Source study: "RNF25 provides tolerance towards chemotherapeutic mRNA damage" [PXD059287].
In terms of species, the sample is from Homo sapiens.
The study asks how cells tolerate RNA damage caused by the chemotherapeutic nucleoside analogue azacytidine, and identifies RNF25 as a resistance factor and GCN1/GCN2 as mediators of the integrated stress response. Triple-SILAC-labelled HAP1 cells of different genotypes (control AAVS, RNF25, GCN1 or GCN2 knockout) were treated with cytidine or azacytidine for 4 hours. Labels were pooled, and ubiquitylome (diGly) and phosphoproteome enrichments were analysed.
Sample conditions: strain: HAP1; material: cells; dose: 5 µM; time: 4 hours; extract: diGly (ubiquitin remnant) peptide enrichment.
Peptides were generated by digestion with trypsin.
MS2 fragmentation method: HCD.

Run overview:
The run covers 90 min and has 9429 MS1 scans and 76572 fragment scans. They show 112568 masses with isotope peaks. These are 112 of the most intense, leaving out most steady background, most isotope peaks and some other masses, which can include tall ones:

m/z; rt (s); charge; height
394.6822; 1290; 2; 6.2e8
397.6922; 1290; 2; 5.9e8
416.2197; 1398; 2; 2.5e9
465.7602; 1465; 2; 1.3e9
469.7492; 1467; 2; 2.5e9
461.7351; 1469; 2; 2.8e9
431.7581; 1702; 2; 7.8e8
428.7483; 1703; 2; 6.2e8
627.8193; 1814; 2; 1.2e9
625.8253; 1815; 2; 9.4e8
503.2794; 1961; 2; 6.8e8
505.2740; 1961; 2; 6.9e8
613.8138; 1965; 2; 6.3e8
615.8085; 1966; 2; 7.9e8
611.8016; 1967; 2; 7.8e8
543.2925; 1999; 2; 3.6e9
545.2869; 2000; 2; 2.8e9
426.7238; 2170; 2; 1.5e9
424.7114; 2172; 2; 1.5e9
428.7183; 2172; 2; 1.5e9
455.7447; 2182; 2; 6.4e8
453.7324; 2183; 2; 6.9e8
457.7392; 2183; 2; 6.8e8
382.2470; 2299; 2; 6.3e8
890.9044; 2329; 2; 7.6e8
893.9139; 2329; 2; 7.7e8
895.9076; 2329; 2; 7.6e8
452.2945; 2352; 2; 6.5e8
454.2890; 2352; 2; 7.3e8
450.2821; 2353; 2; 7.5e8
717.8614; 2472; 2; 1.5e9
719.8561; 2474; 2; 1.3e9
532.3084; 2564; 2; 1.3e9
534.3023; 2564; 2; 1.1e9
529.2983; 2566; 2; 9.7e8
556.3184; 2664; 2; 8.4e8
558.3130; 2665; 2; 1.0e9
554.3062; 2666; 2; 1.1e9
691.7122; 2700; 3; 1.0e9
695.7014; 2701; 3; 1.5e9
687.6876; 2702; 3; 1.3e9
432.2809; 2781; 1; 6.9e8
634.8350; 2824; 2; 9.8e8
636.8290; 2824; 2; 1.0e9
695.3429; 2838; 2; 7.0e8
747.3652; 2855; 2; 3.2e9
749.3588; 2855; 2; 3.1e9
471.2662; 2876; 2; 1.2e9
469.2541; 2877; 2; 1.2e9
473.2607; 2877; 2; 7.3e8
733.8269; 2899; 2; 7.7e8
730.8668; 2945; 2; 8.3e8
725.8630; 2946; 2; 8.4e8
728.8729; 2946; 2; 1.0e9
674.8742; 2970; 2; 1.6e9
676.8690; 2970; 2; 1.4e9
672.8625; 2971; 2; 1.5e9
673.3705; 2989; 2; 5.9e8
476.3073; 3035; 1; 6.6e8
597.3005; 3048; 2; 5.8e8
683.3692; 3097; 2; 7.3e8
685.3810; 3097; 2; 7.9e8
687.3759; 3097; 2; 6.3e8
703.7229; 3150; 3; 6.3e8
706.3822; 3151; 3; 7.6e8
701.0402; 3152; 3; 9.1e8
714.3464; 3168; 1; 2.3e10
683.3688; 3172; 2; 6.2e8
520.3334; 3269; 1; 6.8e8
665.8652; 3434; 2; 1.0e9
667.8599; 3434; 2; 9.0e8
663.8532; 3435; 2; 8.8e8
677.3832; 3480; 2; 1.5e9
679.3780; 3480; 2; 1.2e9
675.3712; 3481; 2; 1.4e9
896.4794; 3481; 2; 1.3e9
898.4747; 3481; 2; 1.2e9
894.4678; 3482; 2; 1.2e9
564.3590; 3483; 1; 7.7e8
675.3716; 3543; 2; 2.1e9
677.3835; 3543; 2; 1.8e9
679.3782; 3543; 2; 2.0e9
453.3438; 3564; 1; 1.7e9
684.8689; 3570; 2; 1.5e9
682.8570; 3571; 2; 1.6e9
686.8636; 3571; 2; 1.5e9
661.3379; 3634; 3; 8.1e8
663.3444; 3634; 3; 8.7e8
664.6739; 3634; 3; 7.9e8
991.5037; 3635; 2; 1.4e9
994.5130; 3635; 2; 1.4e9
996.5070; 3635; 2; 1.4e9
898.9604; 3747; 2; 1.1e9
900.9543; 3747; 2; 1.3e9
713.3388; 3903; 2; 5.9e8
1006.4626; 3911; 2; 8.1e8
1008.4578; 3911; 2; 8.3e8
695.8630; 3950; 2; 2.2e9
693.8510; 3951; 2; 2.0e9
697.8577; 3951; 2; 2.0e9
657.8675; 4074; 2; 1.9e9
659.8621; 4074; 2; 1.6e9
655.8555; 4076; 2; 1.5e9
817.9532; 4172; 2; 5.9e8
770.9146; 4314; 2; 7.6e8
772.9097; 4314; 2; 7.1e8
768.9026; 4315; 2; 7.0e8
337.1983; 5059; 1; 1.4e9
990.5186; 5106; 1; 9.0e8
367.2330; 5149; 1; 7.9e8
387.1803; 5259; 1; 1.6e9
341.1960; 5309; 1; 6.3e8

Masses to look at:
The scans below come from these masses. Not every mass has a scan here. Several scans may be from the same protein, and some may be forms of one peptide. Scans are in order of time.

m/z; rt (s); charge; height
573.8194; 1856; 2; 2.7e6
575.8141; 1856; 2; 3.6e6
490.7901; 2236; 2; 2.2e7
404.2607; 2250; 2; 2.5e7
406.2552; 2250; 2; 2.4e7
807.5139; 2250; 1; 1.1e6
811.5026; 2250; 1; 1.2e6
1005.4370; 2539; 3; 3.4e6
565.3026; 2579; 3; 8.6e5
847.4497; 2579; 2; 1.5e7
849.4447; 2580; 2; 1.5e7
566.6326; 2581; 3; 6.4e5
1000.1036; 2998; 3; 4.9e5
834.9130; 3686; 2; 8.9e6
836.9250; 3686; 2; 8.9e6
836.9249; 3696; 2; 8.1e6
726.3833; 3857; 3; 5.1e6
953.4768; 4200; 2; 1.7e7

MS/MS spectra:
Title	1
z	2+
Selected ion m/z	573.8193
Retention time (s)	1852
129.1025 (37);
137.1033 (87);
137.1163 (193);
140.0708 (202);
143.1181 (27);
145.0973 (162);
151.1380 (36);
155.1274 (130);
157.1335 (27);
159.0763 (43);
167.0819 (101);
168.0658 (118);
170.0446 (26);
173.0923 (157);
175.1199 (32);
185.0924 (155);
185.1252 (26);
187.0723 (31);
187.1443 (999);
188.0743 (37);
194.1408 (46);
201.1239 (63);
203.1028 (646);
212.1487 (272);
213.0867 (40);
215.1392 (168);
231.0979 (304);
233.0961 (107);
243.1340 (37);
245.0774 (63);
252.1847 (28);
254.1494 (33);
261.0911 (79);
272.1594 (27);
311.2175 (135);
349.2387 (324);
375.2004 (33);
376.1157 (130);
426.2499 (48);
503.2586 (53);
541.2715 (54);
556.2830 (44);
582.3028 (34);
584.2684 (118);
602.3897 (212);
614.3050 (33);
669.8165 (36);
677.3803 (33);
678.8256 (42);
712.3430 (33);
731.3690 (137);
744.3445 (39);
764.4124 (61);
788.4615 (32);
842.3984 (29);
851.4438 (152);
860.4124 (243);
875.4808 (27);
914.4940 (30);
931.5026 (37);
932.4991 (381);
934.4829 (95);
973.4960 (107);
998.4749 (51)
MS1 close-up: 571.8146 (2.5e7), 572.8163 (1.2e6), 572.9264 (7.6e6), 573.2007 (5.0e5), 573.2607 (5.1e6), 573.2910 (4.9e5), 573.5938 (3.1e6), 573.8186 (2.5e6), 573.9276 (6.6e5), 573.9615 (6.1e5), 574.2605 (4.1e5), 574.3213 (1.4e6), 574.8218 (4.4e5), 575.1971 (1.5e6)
Match: TIGSGEPGVPTK[+4.0251]
Assignment confidence: 99%
Other contenders: none
From: RNA-binding protein 26 (RBM26, Q5T8P6)
Ions assigned: 151.1380: y1, 187.1443: a2, 215.1392: b2, 252.1847: y2, 254.1494: b3-H2O, 272.1594: b3, 349.2387: y3, 602.3897: y6, 875.4808: y9, 914.4940: y10-H2O, 932.4991: y10

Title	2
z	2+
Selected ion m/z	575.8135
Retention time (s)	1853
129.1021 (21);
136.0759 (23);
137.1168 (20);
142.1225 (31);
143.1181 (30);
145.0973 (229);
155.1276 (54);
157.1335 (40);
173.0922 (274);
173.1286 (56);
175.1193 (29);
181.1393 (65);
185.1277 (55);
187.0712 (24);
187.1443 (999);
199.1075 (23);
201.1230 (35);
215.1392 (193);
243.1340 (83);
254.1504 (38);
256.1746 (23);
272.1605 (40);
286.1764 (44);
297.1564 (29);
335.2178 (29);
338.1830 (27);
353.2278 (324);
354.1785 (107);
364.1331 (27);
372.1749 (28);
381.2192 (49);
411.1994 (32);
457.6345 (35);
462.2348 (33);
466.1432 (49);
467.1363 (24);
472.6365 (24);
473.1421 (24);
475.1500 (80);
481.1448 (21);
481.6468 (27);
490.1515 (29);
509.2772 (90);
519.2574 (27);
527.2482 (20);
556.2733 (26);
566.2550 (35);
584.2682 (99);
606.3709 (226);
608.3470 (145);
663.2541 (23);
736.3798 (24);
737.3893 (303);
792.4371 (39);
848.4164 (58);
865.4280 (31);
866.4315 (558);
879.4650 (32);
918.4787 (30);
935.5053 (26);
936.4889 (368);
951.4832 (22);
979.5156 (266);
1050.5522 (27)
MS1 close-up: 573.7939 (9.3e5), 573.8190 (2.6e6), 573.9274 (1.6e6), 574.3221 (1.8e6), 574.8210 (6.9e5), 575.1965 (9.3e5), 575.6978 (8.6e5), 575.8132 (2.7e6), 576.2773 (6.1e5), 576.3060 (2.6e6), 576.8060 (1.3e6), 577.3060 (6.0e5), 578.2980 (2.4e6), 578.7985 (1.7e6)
Relative to scan 1, the neutral mass is about 3.99 Da heavier. The peaks in common include that scan's b2 and b3. Shifted by that mass: that scan's y1 to 155.1276, y2 to 256.1746, y3 to 353.2278, y6 to 606.3709, y9 to 879.4650.
Match: TIGSGEPGVPTK[+8.0142]
Assignment confidence: 99%
Other contenders: none
From: RNA-binding protein 26 (RBM26, Q5T8P6)
Ions assigned: 137.1168: y1-H2O, 155.1276: y1, 187.0712: GE internal, 187.1443: a2, 199.1075: PT internal, 215.1392: b2, 254.1504: b3-H2O, 256.1746: y2, 272.1605: b3, 335.2178: y3-H2O, 353.2278: y3, 527.2482: b6-H2O, 606.3709: y6, 792.4371: y8, 879.4650: y9, 918.4787: y10-H2O, 936.4889: y10

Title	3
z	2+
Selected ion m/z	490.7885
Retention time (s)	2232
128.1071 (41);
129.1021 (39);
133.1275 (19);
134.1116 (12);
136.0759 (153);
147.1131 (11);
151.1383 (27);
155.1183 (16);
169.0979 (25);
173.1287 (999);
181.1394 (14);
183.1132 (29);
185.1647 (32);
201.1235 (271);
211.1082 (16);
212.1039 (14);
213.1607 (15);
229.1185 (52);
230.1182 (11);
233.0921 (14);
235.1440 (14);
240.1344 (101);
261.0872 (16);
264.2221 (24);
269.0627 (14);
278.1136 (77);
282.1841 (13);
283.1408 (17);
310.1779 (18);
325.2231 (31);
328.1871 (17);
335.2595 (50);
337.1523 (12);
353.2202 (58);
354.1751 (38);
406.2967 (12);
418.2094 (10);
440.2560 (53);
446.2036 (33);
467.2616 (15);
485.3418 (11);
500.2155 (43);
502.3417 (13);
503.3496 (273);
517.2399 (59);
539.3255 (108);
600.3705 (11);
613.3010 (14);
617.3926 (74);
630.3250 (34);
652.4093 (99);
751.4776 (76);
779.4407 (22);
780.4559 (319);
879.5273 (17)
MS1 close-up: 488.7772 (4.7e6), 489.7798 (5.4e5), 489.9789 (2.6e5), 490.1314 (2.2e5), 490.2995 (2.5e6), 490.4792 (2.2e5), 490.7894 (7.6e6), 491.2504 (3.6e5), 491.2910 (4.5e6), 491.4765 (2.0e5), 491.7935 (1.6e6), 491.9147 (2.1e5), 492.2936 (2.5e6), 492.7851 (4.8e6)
Match: TVYNPAALK[+4.0251]
Assignment confidence: 99%
Other contenders: none
From: RNA-binding protein 26 (RBM26, Q5T8P6)
Ions assigned: 133.1275: y1-H2O, 134.1116: y1-NH3, 136.0759: immonium Y, 151.1383: y1, 169.0979: PA internal, 173.1287: a2, 183.1132: b2-H2O, 201.1235: b2, 212.1039: NP internal, 240.1344: PAA internal, 264.2221: y2, 278.1136: YN internal, 283.1408: NPA internal, 335.2595: y3, 353.2202: PAAL internal, 354.1751: NPAA internal, 406.2967: y4, 446.2036: YNPA internal, 503.3496: y5, 600.3705: y6-NH3, 617.3926: y6, 780.4559: y7, 879.5273: y8

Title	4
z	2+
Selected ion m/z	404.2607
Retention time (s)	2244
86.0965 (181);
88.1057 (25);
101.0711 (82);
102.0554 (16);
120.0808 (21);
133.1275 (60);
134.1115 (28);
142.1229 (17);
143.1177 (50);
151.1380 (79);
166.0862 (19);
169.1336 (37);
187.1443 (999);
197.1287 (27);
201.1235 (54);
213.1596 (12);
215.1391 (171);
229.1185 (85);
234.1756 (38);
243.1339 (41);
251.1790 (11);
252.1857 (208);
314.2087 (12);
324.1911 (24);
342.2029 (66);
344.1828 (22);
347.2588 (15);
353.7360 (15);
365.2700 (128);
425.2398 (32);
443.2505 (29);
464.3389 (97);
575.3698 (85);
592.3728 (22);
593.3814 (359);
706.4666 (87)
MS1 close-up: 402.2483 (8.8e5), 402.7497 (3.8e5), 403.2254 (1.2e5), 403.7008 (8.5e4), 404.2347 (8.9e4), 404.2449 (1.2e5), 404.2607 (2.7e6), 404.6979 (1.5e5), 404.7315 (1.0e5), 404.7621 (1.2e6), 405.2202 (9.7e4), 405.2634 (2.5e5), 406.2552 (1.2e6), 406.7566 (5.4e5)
Match: TLEVLTK[+4.0251]
Assignment confidence: 99%
Other contenders: none
From: RNA-binding protein 26 (RBM26, Q5T8P6) (or a close relative)
Ions assigned: 86.0965: immonium L/I, 102.0554: immonium E, 133.1275: y1-H2O, 134.1115: y1-NH3, 151.1380: y1, 187.1443: a2, 197.1287: b2-H2O, 201.1235: EV-CO internal, 213.1596: VL internal, 215.1391: b2, 229.1185: EV internal, 234.1756: y2-H2O, 243.1339: LE internal, 252.1857: y2, 314.2087: VLT internal, 324.1911: LEV-H2O internal, 342.2029: LEV internal, 344.1828: b3, 347.2588: y3-H2O, 353.7360: y6++, 365.2700: y3, 425.2398: b4-H2O, 443.2505: b4, 464.3389: y4, 575.3698: y5-H2O, 593.3814: y5, 706.4666: y6

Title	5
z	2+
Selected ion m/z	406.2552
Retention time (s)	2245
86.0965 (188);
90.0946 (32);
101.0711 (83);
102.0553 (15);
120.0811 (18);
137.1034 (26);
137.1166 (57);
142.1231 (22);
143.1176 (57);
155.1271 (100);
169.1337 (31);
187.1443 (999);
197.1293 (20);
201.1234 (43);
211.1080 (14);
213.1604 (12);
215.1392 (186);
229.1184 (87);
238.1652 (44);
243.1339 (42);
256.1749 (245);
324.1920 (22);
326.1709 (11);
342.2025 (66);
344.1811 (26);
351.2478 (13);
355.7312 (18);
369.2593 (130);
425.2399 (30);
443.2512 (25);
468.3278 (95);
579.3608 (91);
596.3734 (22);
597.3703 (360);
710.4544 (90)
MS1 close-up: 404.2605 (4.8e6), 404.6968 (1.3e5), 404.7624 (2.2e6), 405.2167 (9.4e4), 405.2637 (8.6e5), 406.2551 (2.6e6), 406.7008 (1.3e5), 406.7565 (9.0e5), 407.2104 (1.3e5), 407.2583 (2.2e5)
Against scan 4, this peptide measures about 3.99 Da heavier. The peaks in common include scan 4's b2, b3 and b4. Moved by the same mass: scan 4's y1 to 155.1271, y2 to 256.1749, y3 to 369.2593, y4 to 468.3278, y5 to 597.3703.
Match: TLEVLTK[+8.0142]
Assignment confidence: 99%
Other contenders: none
From: RNA-binding protein 26 (RBM26, Q5T8P6) (or a close relative)
Ions assigned: 86.0965: immonium L/I, 102.0553: immonium E, 137.1166: y1-H2O, 155.1271: y1, 187.1443: a2, 197.1293: b2-H2O, 201.1234: EV-CO internal, 211.1080: EV-H2O internal, 213.1604: VL internal, 215.1392: b2, 229.1184: EV internal, 238.1652: y2-H2O, 243.1339: LE internal, 256.1749: y2, 324.1920: LEV-H2O internal, 326.1709: b3-H2O, 342.2025: LEV internal, 344.1811: b3, 351.2478: y3-H2O, 355.7312: y6++, 369.2593: y3, 425.2399: b4-H2O, 443.2512: b4, 468.3278: y4, 579.3608: y5-H2O, 597.3703: y5, 710.4544: y6

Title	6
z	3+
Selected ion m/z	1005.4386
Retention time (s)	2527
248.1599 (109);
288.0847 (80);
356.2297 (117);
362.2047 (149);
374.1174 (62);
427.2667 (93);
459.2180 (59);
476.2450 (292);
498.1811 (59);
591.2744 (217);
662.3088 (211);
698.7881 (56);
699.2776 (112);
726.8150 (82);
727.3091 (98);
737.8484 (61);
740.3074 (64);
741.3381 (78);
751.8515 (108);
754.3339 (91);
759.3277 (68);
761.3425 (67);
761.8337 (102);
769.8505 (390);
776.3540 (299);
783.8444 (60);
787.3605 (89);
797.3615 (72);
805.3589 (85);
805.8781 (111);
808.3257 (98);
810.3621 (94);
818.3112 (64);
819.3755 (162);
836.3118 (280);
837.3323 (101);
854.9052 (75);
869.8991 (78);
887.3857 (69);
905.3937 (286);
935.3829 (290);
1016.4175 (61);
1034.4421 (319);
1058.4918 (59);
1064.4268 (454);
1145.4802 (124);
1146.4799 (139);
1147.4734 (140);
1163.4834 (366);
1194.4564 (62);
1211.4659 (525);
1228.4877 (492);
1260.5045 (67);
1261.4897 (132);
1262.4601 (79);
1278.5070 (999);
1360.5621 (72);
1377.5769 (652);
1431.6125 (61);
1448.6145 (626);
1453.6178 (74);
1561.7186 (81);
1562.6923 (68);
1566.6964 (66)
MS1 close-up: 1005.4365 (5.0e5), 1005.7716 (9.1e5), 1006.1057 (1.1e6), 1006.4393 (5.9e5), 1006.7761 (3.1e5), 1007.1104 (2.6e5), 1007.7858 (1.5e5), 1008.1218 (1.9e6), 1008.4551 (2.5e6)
Match: [-17.0265]-QVDGDNSHVEM[+15.9949]K[+114.0429]LAVDEEENADNNTK
Assignment confidence: 99%
Other contenders: none
From: Transferrin receptor protein 1 (TFRC, P02786)
Ions assigned: 248.1599: y2, 288.0847: DGD internal, 356.2297: K[+114.0429]L internal, 362.2047: y3, 374.1174: DEE internal, 427.2667: K[+114.0429]LA internal, 459.2180: y4-NH3, 476.2450: y4, 498.1811: b5, 591.2744: y5, 662.3088: y6, 727.3091: b12++, 759.3277: y7-NH3, 776.3540: y7, 783.8444: b13++, 808.3257: a8, 810.3621: b14-H2O++, 818.3112: b8-H2O, 819.3755: b14++, 836.3118: b8, 887.3857: y8-H2O, 905.3937: y8, 935.3829: b9, 1016.4175: y9-H2O, 1034.4421: y9, 1064.4268: b10, 1145.4802: y10-H2O, 1146.4799: y10-H2O isotope, 1147.4734: b11-CH4SO, 1163.4834: y10, 1194.4564: b11-NH3, 1211.4659: b11, 1260.5045: y11-H2O, 1261.4897: y11-NH3, 1278.5070: y11, 1360.5621: y12-NH3, 1377.5769: y12, 1431.6125: y13-NH3, 1448.6145: y13, 1453.6178: b12, 1561.7186: y14, 1566.6964: b13

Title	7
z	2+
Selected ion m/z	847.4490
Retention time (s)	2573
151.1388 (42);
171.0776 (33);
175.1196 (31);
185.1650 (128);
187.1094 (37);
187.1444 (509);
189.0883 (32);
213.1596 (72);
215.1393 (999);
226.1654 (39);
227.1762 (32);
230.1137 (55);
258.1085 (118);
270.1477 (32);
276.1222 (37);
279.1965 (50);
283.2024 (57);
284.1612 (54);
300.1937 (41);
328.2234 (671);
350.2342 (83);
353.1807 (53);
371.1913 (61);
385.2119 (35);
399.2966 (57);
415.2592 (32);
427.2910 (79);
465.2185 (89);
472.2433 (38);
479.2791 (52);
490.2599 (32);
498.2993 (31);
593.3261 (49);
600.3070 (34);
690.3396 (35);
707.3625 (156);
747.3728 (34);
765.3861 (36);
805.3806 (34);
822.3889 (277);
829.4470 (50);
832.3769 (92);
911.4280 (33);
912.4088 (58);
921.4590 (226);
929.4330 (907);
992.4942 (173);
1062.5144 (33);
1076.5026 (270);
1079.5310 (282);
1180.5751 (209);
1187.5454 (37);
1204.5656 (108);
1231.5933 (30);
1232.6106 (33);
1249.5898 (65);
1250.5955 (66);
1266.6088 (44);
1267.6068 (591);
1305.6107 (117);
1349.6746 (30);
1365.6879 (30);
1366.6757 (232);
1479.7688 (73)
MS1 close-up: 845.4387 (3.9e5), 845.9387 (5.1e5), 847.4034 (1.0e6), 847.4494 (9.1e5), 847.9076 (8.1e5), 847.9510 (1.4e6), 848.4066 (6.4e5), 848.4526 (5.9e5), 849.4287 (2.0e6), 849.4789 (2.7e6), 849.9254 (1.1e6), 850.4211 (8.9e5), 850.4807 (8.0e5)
Match: TLLVSTSAVDNNEAQK[+4.0251]
Assignment confidence: 99%
Other contenders: none
From: RNA-binding protein 26 (RBM26, Q5T8P6)
Ions assigned: 151.1388: y1, 171.0776: ST-H2O internal, 185.1650: LV-CO internal, 187.1094: VS internal, 187.1444: a2, 189.0883: ST internal, 213.1596: LV internal, 215.1393: b2, 227.1762: LL internal, 279.1965: y2, 300.1937: LVS internal, 328.2234: b3, 350.2342: y3, 399.2966: a4, 427.2910: b4, 479.2791: y4, 690.3396: y6-NH3, 707.3625: y6, 822.3889: y7, 921.4590: y8, 992.4942: y9, 1079.5310: y10, 1180.5751: y11, 1249.5898: y12-H2O, 1250.5955: y12-H2O isotope, 1267.6068: y12, 1366.6757: y13, 1479.7688: y14

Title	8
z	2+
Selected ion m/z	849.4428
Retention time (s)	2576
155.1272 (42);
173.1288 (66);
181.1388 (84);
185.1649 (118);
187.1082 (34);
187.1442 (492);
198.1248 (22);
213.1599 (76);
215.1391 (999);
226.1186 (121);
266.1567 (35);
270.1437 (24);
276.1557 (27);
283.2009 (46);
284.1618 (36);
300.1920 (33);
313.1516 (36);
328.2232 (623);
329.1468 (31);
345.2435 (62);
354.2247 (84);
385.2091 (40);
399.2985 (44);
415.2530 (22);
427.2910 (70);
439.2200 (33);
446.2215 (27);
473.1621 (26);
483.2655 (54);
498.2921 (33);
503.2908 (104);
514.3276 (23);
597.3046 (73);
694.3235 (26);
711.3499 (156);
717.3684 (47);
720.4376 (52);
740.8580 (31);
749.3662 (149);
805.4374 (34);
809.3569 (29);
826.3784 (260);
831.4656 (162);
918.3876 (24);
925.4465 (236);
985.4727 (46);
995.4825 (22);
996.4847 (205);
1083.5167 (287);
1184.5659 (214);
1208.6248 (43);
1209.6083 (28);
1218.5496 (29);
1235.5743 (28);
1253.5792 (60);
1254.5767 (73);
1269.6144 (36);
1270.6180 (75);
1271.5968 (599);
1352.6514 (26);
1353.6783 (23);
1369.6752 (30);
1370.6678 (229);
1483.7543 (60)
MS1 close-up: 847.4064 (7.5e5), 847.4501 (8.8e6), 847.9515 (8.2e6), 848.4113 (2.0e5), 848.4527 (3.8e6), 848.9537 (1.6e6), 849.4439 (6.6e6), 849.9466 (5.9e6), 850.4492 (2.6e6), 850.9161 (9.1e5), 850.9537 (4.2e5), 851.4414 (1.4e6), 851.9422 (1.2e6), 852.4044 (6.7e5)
Compared with scan 7, this peptide measures about 3.99 Da heavier. Shared peaks include scan 7's b2, b3 and b4. Shifted by that mass: scan 7's y1 to 155.1272, y3 to 354.2247, y4 to 483.2655, y6 to 711.3499, y7 to 826.3784.
Match: TLLVSTSAVDNNEAQK[+8.0142]
Assignment confidence: 99%
Other contenders: none
From: RNA-binding protein 26 (RBM26, Q5T8P6)
Ions assigned: 155.1272: y1, 185.1649: LV-CO internal, 187.1082: VS internal, 187.1442: a2, 213.1599: LV internal, 215.1391: b2, 266.1567: y2-NH3, 300.1920: LVS internal, 328.2232: b3, 329.1468: VDN internal, 354.2247: y3, 399.2985: a4, 427.2910: b4, 473.1621: DNNE internal, 483.2655: y4, 514.3276: b5, 597.3046: y5, 694.3235: y6-NH3, 711.3499: y6, 809.3569: y7-NH3, 826.3784: y7, 925.4465: y8, 996.4847: y9, 1083.5167: y10, 1184.5659: y11, 1253.5792: y12-H2O, 1254.5767: y12-NH3, 1271.5968: y12, 1352.6514: y13-H2O, 1370.6678: y13, 1483.7543: y14

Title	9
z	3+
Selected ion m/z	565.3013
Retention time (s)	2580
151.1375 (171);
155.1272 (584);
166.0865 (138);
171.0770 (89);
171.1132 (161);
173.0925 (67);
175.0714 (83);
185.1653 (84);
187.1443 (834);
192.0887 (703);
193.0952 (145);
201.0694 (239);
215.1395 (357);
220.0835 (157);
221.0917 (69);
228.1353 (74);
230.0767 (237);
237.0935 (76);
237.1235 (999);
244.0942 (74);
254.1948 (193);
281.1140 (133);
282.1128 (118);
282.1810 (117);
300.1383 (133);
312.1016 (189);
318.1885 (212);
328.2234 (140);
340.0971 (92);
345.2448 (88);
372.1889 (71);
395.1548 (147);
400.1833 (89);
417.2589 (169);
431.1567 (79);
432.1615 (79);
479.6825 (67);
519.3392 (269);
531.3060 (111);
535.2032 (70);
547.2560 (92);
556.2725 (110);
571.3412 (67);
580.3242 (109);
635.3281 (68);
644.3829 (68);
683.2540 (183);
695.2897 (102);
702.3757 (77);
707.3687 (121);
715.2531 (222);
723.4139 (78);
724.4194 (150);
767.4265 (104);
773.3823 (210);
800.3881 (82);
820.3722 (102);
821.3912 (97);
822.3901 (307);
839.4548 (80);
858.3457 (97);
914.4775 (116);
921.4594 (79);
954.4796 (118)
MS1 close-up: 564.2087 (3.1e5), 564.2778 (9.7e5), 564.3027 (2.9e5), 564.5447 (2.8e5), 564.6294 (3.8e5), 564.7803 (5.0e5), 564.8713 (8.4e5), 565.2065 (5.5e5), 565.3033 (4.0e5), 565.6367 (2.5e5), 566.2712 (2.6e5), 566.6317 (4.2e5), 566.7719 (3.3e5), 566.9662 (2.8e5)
The same neutral mass as scan 7, in a different charge state and at about the same time. The peaks in common include that scan's b2, b3, y1, y6, y7 and y8.
Match: TLLVSTSAVDNNEAQK[+4.0251]
Assignment confidence: 80%
Other contenders: none
From: RNA-binding protein 26 (RBM26, Q5T8P6), if the peptide is right
Ions assigned: 151.1375: y1, 187.1443: a2, 215.1395: b2, 328.2234: b3, 707.3687: y6, 822.3901: y7, 921.4594: y8

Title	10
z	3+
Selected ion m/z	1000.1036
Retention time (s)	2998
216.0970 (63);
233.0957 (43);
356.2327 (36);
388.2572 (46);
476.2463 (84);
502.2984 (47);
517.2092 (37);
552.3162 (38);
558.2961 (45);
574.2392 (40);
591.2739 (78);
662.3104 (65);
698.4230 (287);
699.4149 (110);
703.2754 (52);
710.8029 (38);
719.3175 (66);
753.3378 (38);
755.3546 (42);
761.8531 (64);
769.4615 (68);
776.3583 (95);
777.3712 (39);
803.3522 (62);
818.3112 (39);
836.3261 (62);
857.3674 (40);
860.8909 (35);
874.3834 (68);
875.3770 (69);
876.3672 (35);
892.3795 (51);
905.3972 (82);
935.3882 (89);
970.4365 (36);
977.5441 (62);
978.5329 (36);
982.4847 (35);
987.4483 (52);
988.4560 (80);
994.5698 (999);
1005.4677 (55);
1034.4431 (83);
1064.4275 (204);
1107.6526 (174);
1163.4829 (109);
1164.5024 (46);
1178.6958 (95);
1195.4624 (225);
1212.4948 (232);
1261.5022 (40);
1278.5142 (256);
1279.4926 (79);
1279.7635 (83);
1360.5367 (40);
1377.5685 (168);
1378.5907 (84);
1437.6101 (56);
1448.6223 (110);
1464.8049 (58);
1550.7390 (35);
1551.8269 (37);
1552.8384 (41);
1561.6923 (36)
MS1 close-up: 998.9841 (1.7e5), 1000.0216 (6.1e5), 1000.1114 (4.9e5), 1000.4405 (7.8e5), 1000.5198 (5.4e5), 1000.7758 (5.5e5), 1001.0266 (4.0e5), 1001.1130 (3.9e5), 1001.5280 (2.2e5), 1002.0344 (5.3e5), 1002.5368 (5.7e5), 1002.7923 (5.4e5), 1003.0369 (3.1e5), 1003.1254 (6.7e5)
Compared with scan 6, this peptide measures about 16.00 Da lighter. The peaks in common include scan 6's y7, y8, y9, y10, y11, y12, y13 and y14. Moved by the same mass, divided by the ion's charge: scan 6's b11 to 1195.4624, b12 to 1437.6101, b12++ to 719.3175.
Match: [-17.0265]-QVDGDNSHVEMK[+114.0429]LAVDEEENADNNTK
Assignment confidence: 99%
Other contenders: none
From: Transferrin receptor protein 1 (TFRC, P02786)
Ions assigned: 476.2463: y4, 574.2392: y5-NH3, 591.2739: y5, 662.3104: y6, 710.8029: b12-NH3++, 719.3175: b12++, 776.3583: y7, 818.3112: b8-H2O, 836.3261: b8, 860.8909: b15++, 905.3972: y8, 935.3882: b9, 1034.4431: y9, 1064.4275: b10, 1163.4829: y10, 1195.4624: b11, 1261.5022: y11-NH3, 1278.5142: y11, 1360.5367: y12-NH3, 1377.5685: y12, 1437.6101: b12, 1448.6223: y13, 1561.6923: y14
Likely interfering peptide: TMNTSGQTALPQAPVNGLAK (2+, m/z 1000.02): 233.0957: b2, 388.2572: y4, 502.2984: y5, 698.4230: y7, 769.4615: y8, 892.3795: b9, 994.5698: y10, 1005.4677: b10, 1107.6526: y11, 1178.6958: y12

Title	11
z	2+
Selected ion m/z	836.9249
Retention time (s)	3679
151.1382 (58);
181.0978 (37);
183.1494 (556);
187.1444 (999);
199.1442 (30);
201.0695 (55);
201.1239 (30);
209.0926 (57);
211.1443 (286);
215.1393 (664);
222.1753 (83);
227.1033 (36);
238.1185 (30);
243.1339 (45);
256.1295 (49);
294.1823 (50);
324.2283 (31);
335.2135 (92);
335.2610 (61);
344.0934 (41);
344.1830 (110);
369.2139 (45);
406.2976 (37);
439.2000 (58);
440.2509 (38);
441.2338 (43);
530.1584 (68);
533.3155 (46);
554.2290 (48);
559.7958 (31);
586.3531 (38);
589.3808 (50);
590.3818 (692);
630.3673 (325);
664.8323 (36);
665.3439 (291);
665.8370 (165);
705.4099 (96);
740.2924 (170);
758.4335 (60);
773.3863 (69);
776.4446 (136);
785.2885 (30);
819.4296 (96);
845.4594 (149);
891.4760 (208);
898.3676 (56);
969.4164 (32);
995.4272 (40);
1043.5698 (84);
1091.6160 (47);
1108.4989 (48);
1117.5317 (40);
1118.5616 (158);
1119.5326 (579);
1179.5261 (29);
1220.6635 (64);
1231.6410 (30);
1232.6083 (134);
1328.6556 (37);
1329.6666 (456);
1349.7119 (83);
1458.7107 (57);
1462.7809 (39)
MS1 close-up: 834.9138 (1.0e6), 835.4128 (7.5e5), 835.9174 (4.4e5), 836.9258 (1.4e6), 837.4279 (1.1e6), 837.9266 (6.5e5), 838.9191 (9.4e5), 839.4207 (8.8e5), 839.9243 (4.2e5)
Match: TLEPIC[+125.0477]DADPSALAK[+4.0251]
Assignment confidence: 90%
Other contenders: none
From: RNA-binding protein 26 (RBM26, Q5T8P6)
Ions assigned: 151.1382: y1, 183.1494: PI-CO internal, 187.1444: a2, 209.0926: EP-H2O internal, 211.1443: PI internal, 215.1393: b2, 222.1753: y2, 227.1033: EP internal, 238.1185: PSA-H2O internal, 243.1339: LE internal, 256.1295: PSA internal, 335.2610: y3, 344.0934: C[+125.0477]D internal, 344.1830: b3, 369.2139: PSAL internal, 406.2976: y4, 439.2000: PIC[+125.0477] internal, 440.2509: PSALA internal, 441.2338: b4, 530.1584: C[+125.0477]DAD internal, 554.2290: PIC[+125.0477]D internal, 590.3818: y6, 665.3439: y12++, 705.4099: y7, 740.2924: PIC[+125.0477]DAD internal, 758.4335: y8-H2O, 776.4446: y8, 891.4760: y9, 1119.5326: y10, 1232.6083: y11, 1329.6666: y12, 1458.7107: y13

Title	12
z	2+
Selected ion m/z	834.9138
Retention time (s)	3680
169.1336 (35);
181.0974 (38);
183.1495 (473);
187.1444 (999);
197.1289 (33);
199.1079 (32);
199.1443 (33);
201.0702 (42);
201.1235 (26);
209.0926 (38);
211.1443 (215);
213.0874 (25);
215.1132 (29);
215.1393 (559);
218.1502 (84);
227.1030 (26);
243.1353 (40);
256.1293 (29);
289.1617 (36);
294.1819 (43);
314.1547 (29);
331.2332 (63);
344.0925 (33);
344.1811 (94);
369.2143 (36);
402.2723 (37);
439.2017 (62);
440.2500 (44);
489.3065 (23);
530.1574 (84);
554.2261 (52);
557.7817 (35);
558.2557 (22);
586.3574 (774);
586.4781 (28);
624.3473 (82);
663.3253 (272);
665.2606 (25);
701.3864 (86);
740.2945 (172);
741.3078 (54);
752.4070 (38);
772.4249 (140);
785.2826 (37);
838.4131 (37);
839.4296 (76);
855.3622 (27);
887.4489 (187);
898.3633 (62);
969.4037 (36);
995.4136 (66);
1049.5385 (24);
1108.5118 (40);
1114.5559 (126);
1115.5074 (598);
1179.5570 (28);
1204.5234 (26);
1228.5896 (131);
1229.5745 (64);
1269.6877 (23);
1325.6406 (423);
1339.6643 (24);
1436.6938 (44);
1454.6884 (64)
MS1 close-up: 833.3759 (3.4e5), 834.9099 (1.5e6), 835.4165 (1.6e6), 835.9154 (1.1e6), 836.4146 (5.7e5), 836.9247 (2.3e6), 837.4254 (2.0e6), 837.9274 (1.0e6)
Compared with scan 11, this peptide measures about 4.02 Da lighter. Recurring here: that scan's b2 and b3. Moved by the same mass: that scan's y2 to 218.1502, y3 to 331.2332, y4 to 402.2723, y6 to 586.3574, y7 to 701.3864.
Match: TLEPIC[+125.0477]DADPSALAK
Assignment confidence: 90%
Other contenders: none
From: RNA-binding protein 26 (RBM26, Q5T8P6)
Ions assigned: 183.1495: PI-CO internal, 187.1444: a2, 197.1289: b2-H2O, 199.1079: EP-CO internal, 201.1235: y2-NH3, 209.0926: EP-H2O internal, 211.1443: PI internal, 213.0874: DP internal, 215.1393: b2, 218.1502: y2, 227.1030: EP internal, 243.1353: LE internal, 256.1293: PSA internal, 331.2332: y3, 344.0925: C[+125.0477]D internal, 344.1811: b3, 369.2143: PSAL internal, 402.2723: y4, 439.2017: PIC[+125.0477] internal, 440.2500: PSALA internal, 489.3065: y5, 530.1574: C[+125.0477]DAD internal, 554.2261: PIC[+125.0477]D internal, 558.2557: y10++, 586.3574: y6, 663.3253: y12++, 701.3864: y7, 740.2945: PIC[+125.0477]DAD internal, 772.4249: y8, 887.4489: y9, 1115.5074: y10, 1228.5896: y11, 1325.6406: y12, 1454.6884: y13

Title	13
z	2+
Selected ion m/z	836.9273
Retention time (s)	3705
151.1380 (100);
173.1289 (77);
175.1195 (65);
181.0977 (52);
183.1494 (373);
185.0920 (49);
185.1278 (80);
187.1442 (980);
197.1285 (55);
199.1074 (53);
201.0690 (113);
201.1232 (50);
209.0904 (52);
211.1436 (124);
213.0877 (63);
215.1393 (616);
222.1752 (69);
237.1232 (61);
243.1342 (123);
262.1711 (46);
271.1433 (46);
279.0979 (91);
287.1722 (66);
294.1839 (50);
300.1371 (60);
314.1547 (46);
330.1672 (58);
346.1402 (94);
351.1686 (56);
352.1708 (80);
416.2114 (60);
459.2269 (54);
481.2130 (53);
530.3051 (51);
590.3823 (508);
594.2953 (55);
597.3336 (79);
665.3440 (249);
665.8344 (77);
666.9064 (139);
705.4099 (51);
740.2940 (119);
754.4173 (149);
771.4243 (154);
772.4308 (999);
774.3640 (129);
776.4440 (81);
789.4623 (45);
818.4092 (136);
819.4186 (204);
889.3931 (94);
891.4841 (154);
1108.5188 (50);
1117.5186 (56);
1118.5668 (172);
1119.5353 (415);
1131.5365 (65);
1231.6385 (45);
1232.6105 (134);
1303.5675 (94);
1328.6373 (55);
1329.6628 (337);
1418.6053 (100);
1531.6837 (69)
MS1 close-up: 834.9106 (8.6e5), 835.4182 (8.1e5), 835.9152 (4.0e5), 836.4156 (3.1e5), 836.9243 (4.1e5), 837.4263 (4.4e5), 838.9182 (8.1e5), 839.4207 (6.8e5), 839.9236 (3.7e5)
Same precursor as scan 11 and at about the same time. The peaks in common include scan 11's y6, y7, y8, y9, y10, y11, y12 and y12++.
Match: TLEPIC[+125.0477]DADPSALAK[+4.0251]
Assignment confidence: 90%
Other contenders: none
From: RNA-binding protein 26 (RBM26, Q5T8P6)
Ions assigned: 151.1380: y1, 183.1494: PI-CO internal, 185.0920: PS internal, 185.1278: AL internal, 187.1442: a2, 197.1285: b2-H2O, 211.1436: PI internal, 213.0877: DP internal, 215.1393: b2, 222.1752: y2, 243.1342: LE internal, 590.3823: y6, 665.3440: y12++, 705.4099: y7, 740.2940: PIC[+125.0477]DAD internal, 776.4440: y8, 891.4841: y9, 1119.5353: y10, 1232.6105: y11, 1329.6628: y12

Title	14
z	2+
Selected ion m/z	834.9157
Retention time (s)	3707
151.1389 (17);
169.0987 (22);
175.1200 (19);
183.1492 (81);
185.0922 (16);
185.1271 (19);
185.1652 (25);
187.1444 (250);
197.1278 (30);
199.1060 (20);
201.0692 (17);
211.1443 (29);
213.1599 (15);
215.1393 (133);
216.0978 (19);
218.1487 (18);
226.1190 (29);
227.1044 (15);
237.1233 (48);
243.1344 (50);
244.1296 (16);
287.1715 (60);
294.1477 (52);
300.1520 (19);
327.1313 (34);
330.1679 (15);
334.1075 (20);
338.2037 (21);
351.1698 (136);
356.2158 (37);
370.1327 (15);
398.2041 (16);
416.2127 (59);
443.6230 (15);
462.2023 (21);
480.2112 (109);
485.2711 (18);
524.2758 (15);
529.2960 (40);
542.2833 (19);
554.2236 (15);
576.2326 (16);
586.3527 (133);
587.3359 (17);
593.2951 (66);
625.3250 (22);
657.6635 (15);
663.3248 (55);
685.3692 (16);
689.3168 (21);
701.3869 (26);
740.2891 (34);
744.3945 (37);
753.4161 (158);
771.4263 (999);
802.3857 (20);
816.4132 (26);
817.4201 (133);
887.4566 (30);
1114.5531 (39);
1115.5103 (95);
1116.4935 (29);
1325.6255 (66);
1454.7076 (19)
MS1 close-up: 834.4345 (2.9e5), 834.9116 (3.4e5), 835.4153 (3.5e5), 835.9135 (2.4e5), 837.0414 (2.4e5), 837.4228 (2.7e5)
The same precursor as scan 12 and at about the same time. Shared peaks include that scan's y2, y6, y7, y9, y10, y12, y12++ and y13.
Match: TLEPIC[+125.0477]DADPSALAK
Assignment confidence: 90%
Other contenders: none
From: RNA-binding protein 26 (RBM26, Q5T8P6)
Ions assigned: 187.1444: a2, 197.1278: b2-H2O, 215.1393: b2, 218.1487: y2, 586.3527: y6, 663.3248: y12++, 701.3869: y7, 740.2891: PIC[+125.0477]DAD internal, 887.4566: y9, 1115.5103: y10, 1325.6255: y12, 1454.7076: y13

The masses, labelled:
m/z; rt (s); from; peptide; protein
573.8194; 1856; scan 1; TIGSGEPGVPTK[+4.0251]; RBM26
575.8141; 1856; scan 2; TIGSGEPGVPTK[+8.0142]; RBM26
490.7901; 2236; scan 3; TVYNPAALK[+4.0251]; RBM26
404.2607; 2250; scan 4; TLEVLTK[+4.0251]; RBM26 (or a close relative)
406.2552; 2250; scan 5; TLEVLTK[+8.0142]; RBM26 (or a close relative)
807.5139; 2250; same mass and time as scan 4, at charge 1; TLEVLTK[+4.0251]; RBM26 (or a close relative)
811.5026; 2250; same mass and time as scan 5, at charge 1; TLEVLTK[+8.0142]; RBM26 (or a close relative)
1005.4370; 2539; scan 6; [-17.0265]-QVDGDNSHVEM[+15.9949]K[+114.0429]LAVDEEENADNNTK; TFRC
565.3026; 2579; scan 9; TLLVSTSAVDNNEAQK[+4.0251] (uncertain); RBM26, if the peptide is right
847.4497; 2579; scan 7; TLLVSTSAVDNNEAQK[+4.0251]; RBM26
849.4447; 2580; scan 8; TLLVSTSAVDNNEAQK[+8.0142]; RBM26
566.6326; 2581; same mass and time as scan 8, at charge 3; TLLVSTSAVDNNEAQK[+8.0142]; RBM26
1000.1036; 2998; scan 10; [-17.0265]-QVDGDNSHVEMK[+114.0429]LAVDEEENADNNTK; TFRC
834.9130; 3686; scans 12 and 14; TLEPIC[+125.0477]DADPSALAK; RBM26
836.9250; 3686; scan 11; TLEPIC[+125.0477]DADPSALAK[+4.0251]; RBM26
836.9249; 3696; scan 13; TLEPIC[+125.0477]DADPSALAK[+4.0251]; RBM26
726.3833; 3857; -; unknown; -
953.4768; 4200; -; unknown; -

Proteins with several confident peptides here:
- Scans 1, 2, 3, 4, 5, 7, 8, 11, 12, 13 and 14: 5 peptides of RNA-binding protein 26 (RBM26, Q5T8P6). These scans cover residues 20-34, 493-504, 697-705, 710-725 and 776-782 of its 1007 residues. 1 of the peptides could also come from a close relative. Scan 9 may belong here too.